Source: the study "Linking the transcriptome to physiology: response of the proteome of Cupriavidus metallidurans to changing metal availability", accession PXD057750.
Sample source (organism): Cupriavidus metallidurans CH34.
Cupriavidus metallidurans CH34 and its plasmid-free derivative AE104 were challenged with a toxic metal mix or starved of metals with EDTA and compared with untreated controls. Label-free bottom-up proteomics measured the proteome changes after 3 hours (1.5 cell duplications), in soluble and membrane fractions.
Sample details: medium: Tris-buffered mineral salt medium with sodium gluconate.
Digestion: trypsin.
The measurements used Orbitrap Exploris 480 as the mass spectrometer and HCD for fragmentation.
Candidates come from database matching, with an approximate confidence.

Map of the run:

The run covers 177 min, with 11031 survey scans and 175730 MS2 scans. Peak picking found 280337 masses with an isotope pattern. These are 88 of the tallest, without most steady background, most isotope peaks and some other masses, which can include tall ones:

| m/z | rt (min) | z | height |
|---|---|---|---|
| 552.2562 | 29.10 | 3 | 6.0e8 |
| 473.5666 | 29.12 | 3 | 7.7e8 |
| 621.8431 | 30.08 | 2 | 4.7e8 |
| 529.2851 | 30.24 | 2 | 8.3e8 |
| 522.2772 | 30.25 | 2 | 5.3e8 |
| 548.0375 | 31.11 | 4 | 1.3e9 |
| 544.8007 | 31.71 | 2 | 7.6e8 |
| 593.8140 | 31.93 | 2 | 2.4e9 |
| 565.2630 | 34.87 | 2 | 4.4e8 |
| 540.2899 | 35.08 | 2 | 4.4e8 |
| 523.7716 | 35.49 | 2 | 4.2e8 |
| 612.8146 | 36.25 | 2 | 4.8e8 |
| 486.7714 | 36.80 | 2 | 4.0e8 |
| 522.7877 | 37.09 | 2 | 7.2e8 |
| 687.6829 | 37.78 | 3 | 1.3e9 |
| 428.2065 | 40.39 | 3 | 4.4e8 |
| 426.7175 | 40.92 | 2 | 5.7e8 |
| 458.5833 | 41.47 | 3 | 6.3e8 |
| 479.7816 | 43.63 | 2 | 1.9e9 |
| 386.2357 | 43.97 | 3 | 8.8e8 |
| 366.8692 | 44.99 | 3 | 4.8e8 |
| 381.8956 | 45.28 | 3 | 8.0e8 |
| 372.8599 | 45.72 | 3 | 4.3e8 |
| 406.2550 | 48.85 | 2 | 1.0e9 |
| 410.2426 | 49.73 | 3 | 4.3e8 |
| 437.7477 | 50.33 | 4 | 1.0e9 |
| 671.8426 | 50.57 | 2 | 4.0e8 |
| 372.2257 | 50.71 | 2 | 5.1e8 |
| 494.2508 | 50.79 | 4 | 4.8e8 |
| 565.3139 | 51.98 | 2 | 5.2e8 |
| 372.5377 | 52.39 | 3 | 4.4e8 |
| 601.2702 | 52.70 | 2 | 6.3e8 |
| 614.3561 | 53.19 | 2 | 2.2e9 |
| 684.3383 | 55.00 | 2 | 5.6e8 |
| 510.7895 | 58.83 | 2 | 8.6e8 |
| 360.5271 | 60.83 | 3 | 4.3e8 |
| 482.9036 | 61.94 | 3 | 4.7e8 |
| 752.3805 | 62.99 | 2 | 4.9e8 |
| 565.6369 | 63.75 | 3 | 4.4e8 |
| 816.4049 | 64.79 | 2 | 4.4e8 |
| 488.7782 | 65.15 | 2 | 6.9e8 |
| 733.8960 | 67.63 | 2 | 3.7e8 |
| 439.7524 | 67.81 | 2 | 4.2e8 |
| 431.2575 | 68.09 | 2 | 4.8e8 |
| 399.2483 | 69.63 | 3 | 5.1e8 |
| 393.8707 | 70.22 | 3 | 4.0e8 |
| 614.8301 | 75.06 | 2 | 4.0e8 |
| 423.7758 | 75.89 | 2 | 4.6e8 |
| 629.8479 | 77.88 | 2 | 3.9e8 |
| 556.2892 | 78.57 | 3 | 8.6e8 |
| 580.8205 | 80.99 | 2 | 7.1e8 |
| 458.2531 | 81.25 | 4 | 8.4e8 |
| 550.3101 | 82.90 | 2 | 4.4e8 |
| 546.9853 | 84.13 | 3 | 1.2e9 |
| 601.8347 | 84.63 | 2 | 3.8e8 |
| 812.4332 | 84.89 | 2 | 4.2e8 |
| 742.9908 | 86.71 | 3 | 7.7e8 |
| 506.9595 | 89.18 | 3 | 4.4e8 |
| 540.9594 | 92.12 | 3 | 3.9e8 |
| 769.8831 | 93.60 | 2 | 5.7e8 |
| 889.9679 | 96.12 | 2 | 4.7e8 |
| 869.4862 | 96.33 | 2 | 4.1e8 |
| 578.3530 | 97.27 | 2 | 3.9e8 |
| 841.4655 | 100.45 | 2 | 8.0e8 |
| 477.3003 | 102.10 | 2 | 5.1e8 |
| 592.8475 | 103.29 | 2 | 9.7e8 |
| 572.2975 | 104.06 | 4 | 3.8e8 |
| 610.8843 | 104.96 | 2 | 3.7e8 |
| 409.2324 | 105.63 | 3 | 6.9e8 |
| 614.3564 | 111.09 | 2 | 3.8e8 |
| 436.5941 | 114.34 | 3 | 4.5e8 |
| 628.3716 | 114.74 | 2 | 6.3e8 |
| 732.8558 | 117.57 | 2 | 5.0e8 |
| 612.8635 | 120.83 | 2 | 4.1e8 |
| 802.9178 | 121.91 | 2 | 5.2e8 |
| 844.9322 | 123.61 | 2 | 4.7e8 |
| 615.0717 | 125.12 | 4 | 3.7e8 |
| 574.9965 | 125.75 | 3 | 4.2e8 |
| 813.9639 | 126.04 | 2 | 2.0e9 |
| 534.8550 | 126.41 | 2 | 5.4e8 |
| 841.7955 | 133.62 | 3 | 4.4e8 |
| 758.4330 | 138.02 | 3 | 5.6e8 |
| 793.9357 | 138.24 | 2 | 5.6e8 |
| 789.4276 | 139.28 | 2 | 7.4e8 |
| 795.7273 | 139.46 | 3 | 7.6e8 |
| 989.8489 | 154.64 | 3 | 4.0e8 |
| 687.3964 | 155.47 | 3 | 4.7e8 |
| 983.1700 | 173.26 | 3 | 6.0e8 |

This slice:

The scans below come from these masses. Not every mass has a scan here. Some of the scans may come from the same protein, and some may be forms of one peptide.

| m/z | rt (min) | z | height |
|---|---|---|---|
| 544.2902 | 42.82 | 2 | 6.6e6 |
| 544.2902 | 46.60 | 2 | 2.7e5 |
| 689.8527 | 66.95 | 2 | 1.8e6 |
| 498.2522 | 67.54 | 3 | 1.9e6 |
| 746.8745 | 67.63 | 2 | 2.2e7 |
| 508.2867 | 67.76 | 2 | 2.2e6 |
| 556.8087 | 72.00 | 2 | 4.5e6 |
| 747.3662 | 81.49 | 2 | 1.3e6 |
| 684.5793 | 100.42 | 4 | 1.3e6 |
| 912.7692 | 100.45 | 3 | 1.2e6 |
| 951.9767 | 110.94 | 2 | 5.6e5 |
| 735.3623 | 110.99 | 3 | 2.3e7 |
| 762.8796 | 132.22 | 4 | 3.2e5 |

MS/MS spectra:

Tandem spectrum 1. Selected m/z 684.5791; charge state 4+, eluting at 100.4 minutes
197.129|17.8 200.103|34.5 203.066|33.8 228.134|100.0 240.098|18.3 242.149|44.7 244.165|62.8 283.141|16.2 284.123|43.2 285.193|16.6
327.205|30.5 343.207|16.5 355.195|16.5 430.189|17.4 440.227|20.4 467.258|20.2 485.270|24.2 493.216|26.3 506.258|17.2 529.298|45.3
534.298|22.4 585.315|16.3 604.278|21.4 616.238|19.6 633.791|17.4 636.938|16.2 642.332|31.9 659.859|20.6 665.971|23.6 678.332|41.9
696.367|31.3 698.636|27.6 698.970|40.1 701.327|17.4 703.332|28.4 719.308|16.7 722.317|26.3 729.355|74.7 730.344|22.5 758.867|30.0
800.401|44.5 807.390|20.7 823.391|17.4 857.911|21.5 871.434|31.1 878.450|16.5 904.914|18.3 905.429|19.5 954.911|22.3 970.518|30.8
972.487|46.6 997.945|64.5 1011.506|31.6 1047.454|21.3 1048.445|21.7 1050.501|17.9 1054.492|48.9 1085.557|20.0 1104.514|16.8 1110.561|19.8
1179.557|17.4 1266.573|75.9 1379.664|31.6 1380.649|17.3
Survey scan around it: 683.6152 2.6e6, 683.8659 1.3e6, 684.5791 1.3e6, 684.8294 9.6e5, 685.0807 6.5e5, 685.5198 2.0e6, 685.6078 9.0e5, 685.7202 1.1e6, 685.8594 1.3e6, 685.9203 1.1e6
Identified fragments: 493.216 y4, 678.332 y5 +K[+57.0215], 878.450 y7 +TV, 1050.501 y9 +GD, 1179.557 y10 +E, 1266.573 y11 +S, 633.791 y11^2, 1379.664 y12 +I, 758.867 y13^2 +H, 823.391 y14^2 +E, 904.914 y15^2 +Y, 997.945 y17^2 +GE, 1054.492 y18^2 +L, 703.332 y18^3, 203.066 b2 +DS, 430.189 b5 +VGA, 284.123 b3-H2O, 228.134 int VGA, 327.205 int VGAV
Top candidate: DSVGAVVLGEYEHISEGDTVK[+57.0215]C[+57.0215]TGR
Estimated probability: 75%
Protein: ATP synthase subunit alpha (atpA, Q1LHK8), if the peptide is right

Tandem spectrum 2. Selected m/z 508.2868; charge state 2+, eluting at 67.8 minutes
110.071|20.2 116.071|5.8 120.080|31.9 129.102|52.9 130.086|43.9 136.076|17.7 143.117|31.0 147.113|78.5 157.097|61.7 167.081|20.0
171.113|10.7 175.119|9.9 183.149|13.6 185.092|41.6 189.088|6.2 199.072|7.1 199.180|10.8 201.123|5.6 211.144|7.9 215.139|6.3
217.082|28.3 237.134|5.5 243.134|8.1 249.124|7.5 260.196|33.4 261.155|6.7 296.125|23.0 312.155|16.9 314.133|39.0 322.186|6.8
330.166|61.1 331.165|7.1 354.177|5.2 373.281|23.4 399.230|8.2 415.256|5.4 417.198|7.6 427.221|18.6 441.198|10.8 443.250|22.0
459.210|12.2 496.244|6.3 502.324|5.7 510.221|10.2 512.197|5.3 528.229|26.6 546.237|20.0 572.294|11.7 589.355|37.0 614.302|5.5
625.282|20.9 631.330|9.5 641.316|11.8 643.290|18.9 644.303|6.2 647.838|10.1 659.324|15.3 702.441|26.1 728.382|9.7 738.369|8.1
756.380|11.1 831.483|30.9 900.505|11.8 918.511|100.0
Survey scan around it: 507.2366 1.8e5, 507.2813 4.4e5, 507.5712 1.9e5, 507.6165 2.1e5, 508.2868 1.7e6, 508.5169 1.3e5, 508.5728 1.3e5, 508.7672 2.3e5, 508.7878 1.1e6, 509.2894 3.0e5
Identified fragments: 147.113 y1 +K, 260.196 y2 +I, 373.281 y3 +L, 502.324 y4 +E, 589.355 y5 +S, 702.441 y6 +I, 831.483 y7 +E, 918.511 y8 +S, 185.092 b2 +PS, 314.133 b3 +E, 427.221 b4 +I, 643.290 b6 +SE, 756.380 b7 +L, 129.102 y1-H2O, 130.086 y1-NH3, 900.505 y8-H2O, 167.081 b2-H2O, 296.125 b3-H2O, 496.244 b5-H2O, 625.282 b6-H2O, 738.369 b7-H2O, 157.097 a2, 728.382 a7, 189.088 int SE-CO, 199.072 int SE-H2O, 201.123 int IS, 215.139 int EI-CO, 217.082 int SE, 243.134 int EI, 312.155 int SEI-H2O, 330.166 int SEI, 417.198 int SEIS, 443.250 int ISEL, 459.210 int EISE
Top candidate: PSEISELIK
Estimated probability: 99%
Protein: ATP synthase subunit alpha (atpA, Q1LHK8)

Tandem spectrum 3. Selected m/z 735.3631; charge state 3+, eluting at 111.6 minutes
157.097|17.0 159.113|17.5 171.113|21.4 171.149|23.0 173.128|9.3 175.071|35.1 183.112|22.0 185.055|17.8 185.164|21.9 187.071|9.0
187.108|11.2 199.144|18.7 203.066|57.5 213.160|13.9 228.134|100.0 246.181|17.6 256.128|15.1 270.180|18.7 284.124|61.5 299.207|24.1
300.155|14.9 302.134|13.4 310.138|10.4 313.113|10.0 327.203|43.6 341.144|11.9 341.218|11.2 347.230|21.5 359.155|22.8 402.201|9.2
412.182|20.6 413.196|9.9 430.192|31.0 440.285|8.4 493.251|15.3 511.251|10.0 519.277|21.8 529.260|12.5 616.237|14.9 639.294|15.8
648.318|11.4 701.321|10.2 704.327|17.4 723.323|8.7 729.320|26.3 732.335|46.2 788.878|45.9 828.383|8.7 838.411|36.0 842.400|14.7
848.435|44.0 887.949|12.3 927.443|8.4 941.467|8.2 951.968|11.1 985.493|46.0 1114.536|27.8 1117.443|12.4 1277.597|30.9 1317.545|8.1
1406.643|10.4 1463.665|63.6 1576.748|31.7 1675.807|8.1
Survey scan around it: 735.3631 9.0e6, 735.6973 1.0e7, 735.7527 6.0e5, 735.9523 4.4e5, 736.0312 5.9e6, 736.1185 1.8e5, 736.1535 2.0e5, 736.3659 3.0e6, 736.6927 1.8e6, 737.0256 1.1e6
Identified fragments: 246.181 y2 +VK, 347.230 y3 +T, 519.277 y5 +GD, 648.318 y6 +E, 848.435 y8 +IS, 985.493 y9 +H, 493.251 y9^2, 1114.536 y10 +E, 1277.597 y11 +Y, 1406.643 y12 +E, 1463.665 y13 +G, 732.335 y13^2, 1576.748 y14 +L, 788.878 y14^2, 1675.807 y15 +V, 838.411 y15^2, 887.949 y16^2 +V, 951.968 y18^2 +GA, 203.066 b2 +DS, 302.134 b3 +V, 359.155 b4 +G, 430.192 b5 +A, 529.260 b6 +V, 723.323 y13-H2O^2, 185.055 b2-H2O, 284.124 b3-H2O, 341.144 b4-H2O, 412.182 b5-H2O, 511.251 b6-H2O, 175.071 a2, 402.201 a5, 157.097 int VG, 159.113 int SV-CO, 171.113 int AV, 171.149 int VV-CO, 185.164 int VL-CO, 187.071 int GE, 187.108 int SV, 199.144 int VV, 213.160 int VL, 228.134 int VGA, 270.180 int AVV, 300.155 int LGE, 327.203 int VGAV
Top candidate: DSVGAVVLGEYEHISEGDTVK
Estimated probability: 99%
Protein: ATP synthase subunit alpha (atpA, Q1LHK8)

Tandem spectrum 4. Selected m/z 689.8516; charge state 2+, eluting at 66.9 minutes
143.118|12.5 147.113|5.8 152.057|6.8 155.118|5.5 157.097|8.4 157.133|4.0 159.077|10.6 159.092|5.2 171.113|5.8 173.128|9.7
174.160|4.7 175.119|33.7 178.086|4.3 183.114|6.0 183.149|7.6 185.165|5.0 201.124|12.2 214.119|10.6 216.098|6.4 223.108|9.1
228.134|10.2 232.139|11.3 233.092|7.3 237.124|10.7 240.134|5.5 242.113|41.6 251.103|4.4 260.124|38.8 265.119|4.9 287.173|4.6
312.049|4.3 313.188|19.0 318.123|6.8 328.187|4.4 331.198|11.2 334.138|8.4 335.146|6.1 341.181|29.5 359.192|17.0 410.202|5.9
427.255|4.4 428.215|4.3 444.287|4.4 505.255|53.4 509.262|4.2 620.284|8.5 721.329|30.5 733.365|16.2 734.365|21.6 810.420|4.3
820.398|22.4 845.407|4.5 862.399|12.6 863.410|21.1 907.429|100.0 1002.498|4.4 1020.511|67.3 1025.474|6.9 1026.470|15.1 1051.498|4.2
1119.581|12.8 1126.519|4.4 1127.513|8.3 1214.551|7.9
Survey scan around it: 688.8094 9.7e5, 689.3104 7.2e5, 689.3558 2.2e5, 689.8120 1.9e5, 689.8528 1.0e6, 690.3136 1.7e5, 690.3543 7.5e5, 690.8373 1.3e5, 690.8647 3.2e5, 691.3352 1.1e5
Identified fragments: 175.119 y1 +R, 335.146 y2 +C[+57.0215], 505.255 y4 +GI, 620.284 y5 +D, 721.329 y6 +T, 820.398 y7 +V, 907.429 y8 +S, 1020.511 y9 +I, 1119.581 y10 +V, 159.077 b2 +TG, 260.124 b3 +T, 359.192 b4 +V, 318.123 y2-NH3, 1002.498 y9-H2O, 242.113 b3-H2O, 341.181 b4-H2O, 331.198 a4, 143.118 int GI-CO, 171.113 int GI, 173.128 int TV-CO, 183.114 int TV-H2O, 201.124 int TV
Top candidate: TGTVISVTDGIC[+57.0215]R
Estimated probability: 99%
Protein: ATP synthase subunit alpha (atpA, Q1LHK8)

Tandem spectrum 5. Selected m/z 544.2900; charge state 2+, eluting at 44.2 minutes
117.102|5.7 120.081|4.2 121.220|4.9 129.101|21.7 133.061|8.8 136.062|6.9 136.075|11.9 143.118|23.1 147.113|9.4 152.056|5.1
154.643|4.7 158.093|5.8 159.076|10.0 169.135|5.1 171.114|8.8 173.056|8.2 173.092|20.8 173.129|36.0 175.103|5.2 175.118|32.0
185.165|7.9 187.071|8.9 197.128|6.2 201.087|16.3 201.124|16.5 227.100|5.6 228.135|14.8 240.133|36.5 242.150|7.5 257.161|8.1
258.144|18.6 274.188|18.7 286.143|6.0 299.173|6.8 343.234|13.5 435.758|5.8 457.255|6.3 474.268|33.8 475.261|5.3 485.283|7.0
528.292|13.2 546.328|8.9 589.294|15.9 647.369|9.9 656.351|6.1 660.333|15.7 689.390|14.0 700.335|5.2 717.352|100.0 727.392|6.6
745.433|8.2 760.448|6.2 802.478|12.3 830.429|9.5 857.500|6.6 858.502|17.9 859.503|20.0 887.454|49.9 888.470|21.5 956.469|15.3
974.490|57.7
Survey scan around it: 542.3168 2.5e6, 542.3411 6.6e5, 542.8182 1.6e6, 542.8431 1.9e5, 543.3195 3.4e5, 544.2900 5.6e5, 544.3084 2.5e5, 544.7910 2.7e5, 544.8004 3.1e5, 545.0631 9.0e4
Identified fragments: 175.118 y1 +R, 274.188 y2 +V, 474.268 y4 +AE, 589.294 y5 +D, 660.333 y6 +A, 717.352 y7 +G, 830.429 y8 +L, 887.454 y9 +G, 974.490 y10 +S, 201.124 b2 +IS, 258.144 b3 +G, 158.093 y1-NH3, 257.161 y2-NH3, 286.143 y5-H2O^2, 700.335 y7-NH3, 956.469 y10-H2O, 240.133 b3-H2O, 173.129 a2, 143.118 int GL-CO, 159.076 int AD-CO, 171.114 int GL, 173.092 int AE-CO, 187.071 int AD, 201.087 int AE, 228.135 int GLG, 242.150 int LGA, 299.173 int GLGA
Top candidate: ISGLGADAEVR
Estimated probability: 99%
Protein: ATP synthase subunit alpha (atpA, Q1LHK8)

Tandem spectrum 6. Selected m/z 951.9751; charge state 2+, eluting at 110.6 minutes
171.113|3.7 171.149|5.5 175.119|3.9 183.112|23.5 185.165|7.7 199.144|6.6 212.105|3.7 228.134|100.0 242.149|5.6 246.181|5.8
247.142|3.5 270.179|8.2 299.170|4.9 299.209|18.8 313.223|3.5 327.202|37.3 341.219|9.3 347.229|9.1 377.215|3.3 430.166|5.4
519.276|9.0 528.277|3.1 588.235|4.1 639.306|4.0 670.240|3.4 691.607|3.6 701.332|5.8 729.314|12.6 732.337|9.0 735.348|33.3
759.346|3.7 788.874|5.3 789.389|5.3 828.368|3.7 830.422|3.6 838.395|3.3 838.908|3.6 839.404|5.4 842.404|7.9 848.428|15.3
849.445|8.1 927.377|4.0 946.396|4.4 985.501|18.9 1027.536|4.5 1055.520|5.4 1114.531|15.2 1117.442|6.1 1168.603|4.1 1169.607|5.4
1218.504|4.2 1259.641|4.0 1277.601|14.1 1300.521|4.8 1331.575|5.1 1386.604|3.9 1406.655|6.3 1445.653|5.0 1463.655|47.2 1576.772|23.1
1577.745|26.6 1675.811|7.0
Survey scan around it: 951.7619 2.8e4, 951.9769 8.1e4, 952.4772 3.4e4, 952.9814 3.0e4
Against scan 3, the neutral mass is about 301.13 Da lighter. Shared peaks include scan 3's y10, y11, y12, y13, y13^2, y14, y14^2 and y15. Shifted by that mass: scan 3's b6 to 228.134 (b3 here).
Identified fragments: 246.181 y2 +VK, 347.229 y3 +T, 519.276 y5 +GD, 735.348 y7 +SE, 848.428 y8 +I, 985.501 y9 +H, 1114.531 y10 +E, 1277.601 y11 +Y, 639.306 y11^2, 1406.655 y12 +E, 1463.655 y13 +G, 732.337 y13^2, 1576.772 y14 +L, 788.874 y14^2, 1675.811 y15 +V, 228.134 b3 +GAV, 327.202 b4 +V, 1055.520 b10, 1168.603 b11 +I, 830.422 y8-H2O, 1445.653 y13-H2O, 299.209 a4, 171.113 int AV, 171.149 int VV-CO, 199.144 int VV, 270.179 int AVV, 1169.607 b11+i
Top candidate: GAVVLGEYEHISEGDTVK
Estimated probability: 99%
Protein: ATP synthase subunit alpha (atpA, Q1LHK8)

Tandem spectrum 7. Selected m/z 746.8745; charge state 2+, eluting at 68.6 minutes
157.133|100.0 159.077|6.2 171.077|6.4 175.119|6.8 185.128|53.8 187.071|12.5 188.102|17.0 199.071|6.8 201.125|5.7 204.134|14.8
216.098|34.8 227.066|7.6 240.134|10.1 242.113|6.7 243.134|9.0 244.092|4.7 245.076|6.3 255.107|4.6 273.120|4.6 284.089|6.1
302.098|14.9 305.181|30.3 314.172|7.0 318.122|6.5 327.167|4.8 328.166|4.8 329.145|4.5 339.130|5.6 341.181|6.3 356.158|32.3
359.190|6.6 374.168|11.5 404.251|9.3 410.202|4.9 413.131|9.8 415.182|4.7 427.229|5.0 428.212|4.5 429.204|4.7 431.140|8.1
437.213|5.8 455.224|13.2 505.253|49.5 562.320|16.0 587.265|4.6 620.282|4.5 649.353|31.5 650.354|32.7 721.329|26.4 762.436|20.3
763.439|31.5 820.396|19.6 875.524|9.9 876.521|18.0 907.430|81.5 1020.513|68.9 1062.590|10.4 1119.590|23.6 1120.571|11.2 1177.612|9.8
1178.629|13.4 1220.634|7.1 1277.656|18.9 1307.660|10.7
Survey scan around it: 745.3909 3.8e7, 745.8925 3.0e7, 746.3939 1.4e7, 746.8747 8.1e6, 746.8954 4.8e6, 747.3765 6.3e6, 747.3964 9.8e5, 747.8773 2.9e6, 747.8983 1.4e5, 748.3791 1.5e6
Relative to scan 4, the neutral mass is about 114.05 Da heavier. Shared peaks include scan 4's y1, y4, y5, y6, y7, y8, y9 and y10. Moved by the same mass: that scan's b2 to 273.120 (b3 here), b3 to 374.168 (b4 here).
Identified fragments: 175.119 y1 +R, 505.253 y4 +GIC[+57.0215], 620.282 y5 +D, 721.329 y6 +T, 820.396 y7 +V, 907.430 y8 +S, 1020.513 y9 +I, 1119.590 y10 +V, 1220.634 y11 +T, 1277.656 y12 +G, 216.098 b2 +NT, 273.120 b3 +G, 374.168 b4 +T, 318.122 y2-NH3, 199.071 b2-NH3, 255.107 b3-H2O, 356.158 b4-H2O, 455.224 b5-H2O, 188.102 a2, 159.077 int TG, 201.125 int TV, 359.190 int TGTV
Top candidate: NTGTVISVTDGIC[+57.0215]R
Estimated probability: 99%
Protein: ATP synthase subunit alpha (atpA, Q1LHK8)
Looks chimeric with: ALEDGEIISGTVTGK/2 at m/z 745.39, with 185.128 b2, 204.134 y2, 305.181 y3, 314.172 b3, 404.251 y4, 562.320 y6, 649.353 y7, 762.436 y8, 875.524 y9

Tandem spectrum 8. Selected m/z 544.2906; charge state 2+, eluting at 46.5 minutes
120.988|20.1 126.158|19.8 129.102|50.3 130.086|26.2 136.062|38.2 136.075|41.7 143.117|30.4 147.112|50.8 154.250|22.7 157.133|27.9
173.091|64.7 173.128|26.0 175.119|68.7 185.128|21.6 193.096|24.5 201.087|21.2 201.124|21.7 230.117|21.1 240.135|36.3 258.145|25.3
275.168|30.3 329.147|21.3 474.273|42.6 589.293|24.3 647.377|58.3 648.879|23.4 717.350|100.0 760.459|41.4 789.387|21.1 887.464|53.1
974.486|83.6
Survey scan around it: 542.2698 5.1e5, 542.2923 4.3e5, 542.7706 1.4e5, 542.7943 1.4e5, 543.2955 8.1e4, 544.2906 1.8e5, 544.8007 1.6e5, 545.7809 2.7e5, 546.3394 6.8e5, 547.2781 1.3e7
Same precursor as scan 5, but 2 min later. Recurring here: scan 5's b2, b3, y1, y4, y5, y7, y9 and y10.
Identified fragments: 175.119 y1 +R, 474.273 y4 +AEV, 589.293 y5 +D, 717.350 y7 +GA, 887.464 y9 +GL, 974.486 y10 +S, 201.124 b2 +IS, 258.145 b3 +G, 240.135 b3-H2O, 173.128 a2, 173.091 int AE-CO, 201.087 int AE
Top candidate: ISGLGADAEVR
Estimated probability: 99%
Protein: ATP synthase subunit alpha (atpA, Q1LHK8)

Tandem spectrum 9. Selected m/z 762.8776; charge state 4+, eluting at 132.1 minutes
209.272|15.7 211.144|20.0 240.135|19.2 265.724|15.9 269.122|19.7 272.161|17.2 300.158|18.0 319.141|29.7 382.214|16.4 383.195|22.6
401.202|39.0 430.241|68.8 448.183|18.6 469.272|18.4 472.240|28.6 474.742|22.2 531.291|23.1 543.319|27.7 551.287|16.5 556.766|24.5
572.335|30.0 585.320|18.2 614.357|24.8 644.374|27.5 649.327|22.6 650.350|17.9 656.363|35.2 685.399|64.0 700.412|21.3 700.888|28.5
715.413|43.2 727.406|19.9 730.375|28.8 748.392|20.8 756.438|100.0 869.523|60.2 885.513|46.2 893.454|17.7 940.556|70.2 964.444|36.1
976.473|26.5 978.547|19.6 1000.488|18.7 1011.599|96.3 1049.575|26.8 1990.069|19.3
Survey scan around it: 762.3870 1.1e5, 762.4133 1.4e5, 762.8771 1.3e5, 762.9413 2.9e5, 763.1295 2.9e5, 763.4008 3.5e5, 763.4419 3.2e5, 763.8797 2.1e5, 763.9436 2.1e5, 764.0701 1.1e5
Identified fragments: 531.291 y4, 644.374 y5 +L, 715.413 y6 +A, 885.513 y8 +GL, 551.287 b6, 650.350 b7 +V, 474.742 b10-H2O^2
Top candidate: VHGLSGVMQGEM[+15.9949]LEFPGNTYGLALNLER
Estimated probability: 30%
Other candidates: VHGLSGVM[+15.9949]QGEMLEFPGNTYGLALNLER (prob. 25%)
Protein: ATP synthase subunit alpha (atpA, Q1LHK8), if the peptide is right

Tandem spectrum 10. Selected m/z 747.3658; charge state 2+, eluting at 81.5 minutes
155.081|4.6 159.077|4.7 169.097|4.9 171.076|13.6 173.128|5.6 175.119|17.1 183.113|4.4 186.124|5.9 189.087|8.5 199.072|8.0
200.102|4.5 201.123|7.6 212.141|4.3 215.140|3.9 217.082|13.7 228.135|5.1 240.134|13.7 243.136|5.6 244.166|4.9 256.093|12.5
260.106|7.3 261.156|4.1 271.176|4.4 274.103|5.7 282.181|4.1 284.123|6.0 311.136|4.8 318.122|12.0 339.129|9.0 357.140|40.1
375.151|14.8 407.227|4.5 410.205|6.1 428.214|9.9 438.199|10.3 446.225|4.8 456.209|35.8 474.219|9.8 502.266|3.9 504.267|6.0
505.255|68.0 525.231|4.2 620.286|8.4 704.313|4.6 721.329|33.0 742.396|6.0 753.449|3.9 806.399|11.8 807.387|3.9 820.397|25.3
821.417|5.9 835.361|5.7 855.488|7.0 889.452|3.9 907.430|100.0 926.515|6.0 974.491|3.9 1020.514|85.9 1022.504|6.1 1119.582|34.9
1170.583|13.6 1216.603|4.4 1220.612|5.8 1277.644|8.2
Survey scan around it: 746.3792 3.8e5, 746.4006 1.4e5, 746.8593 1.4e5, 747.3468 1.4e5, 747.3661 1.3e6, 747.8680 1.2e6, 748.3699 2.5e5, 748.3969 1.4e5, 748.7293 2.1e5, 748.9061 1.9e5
Compared with scan 7, this peptide measures about 0.98 Da heavier. The peaks in common include that scan's y4, y5, y6, y7, y8, y9, y10 and y12. Shifted by that mass: that scan's b2 to 217.082, b3 to 274.103, b4 to 375.151.
Identified fragments: 175.119 y1 +R, 505.255 y4 +GIC[+57.0215], 620.286 y5 +D, 721.329 y6 +T, 820.397 y7 +V, 907.430 y8 +S, 1020.514 y9 +I, 1119.582 y10 +V, 1277.644 y12 +GT, 217.082 b2 +N[+0.9840]T, 274.103 b3 +G, 375.151 b4 +T, 474.219 b5 +V, 318.122 y2-NH3, 199.072 b2-H2O, 256.093 b3-H2O, 357.140 b4-H2O, 456.209 b5-H2O, 189.087 a2, 446.225 a5, 159.077 int TG, 173.128 int TV-CO, 183.113 int TV-H2O, 201.123 int TV
Top candidate: N[+0.9840]TGTVISVTDGIC[+57.0215]R
Estimated probability: 99%
Protein: ATP synthase subunit alpha (atpA, Q1LHK8)

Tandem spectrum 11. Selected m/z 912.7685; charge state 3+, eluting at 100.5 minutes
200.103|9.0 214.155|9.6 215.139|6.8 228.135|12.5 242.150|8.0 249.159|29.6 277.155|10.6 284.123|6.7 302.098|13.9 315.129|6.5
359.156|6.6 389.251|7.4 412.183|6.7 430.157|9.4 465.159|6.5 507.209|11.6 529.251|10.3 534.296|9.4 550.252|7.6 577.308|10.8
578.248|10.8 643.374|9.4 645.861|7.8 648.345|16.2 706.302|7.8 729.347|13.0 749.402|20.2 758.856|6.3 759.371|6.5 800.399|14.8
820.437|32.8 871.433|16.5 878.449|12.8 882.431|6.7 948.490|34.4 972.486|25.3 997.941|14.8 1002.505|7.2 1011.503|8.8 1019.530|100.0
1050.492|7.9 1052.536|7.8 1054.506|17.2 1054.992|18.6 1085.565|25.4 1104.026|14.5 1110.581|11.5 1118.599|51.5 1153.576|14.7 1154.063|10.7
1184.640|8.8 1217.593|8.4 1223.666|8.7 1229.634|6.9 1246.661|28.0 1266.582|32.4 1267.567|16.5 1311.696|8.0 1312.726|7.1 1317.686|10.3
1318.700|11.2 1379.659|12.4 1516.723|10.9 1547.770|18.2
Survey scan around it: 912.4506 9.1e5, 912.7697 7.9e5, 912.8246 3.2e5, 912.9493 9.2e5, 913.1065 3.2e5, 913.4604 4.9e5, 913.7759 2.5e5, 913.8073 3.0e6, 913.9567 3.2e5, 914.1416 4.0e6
Identified fragments: 1267.567 y11, 759.371 y13^2 +HI, 1054.992 y18^2, 1154.063 y20^2 +VV, 359.156 b4, 529.251 b6 +AV, 284.123 b3-H2O, 412.183 b5-H2O
Top candidate: DSVGAVVLGEYEHISEGDTVK[+58.0055]C[+57.0215]TGR
Estimated probability: 35%
Protein: ATP synthase subunit alpha (atpA, Q1LHK8), if the peptide is right

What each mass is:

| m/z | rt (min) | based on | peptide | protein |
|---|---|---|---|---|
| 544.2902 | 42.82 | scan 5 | ISGLGADAEVR | atpA |
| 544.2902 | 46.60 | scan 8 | ISGLGADAEVR | atpA |
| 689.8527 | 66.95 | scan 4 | TGTVISVTDGIC[+57.0215]R | atpA |
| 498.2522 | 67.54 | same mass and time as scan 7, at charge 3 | NTGTVISVTDGIC[+57.0215]R | atpA |
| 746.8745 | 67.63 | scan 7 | NTGTVISVTDGIC[+57.0215]R | atpA |
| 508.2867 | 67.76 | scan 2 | PSEISELIK | atpA |
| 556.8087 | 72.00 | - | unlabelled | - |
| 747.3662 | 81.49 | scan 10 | N[+0.9840]TGTVISVTDGIC[+57.0215]R | atpA |
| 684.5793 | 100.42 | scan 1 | DSVGAVVLGEYEHISEGDTVK[+57.0215]C[+57.0215]TGR (uncertain) | atpA, if the peptide is right |
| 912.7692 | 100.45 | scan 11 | DSVGAVVLGEYEHISEGDTVK[+58.0055]C[+57.0215]TGR (only a guess) | atpA, if the peptide is right |
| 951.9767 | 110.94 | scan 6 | GAVVLGEYEHISEGDTVK | atpA |
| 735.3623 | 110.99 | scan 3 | DSVGAVVLGEYEHISEGDTVK | atpA |
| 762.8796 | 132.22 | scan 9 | VHGLSGVMQGEM[+15.9949]LEFPGNTYGLALNLER (only a guess) | atpA, if the peptide is right |

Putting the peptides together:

- Scans 2, 3, 4, 5, 6, 7, 8 and 10: 6 peptides of ATP synthase subunit alpha (atpA, Q1LHK8). These scans cover residues 5-13, 16-40 and 69-89 of its 513 residues. Scans 1, 9 and 11 may belong here too.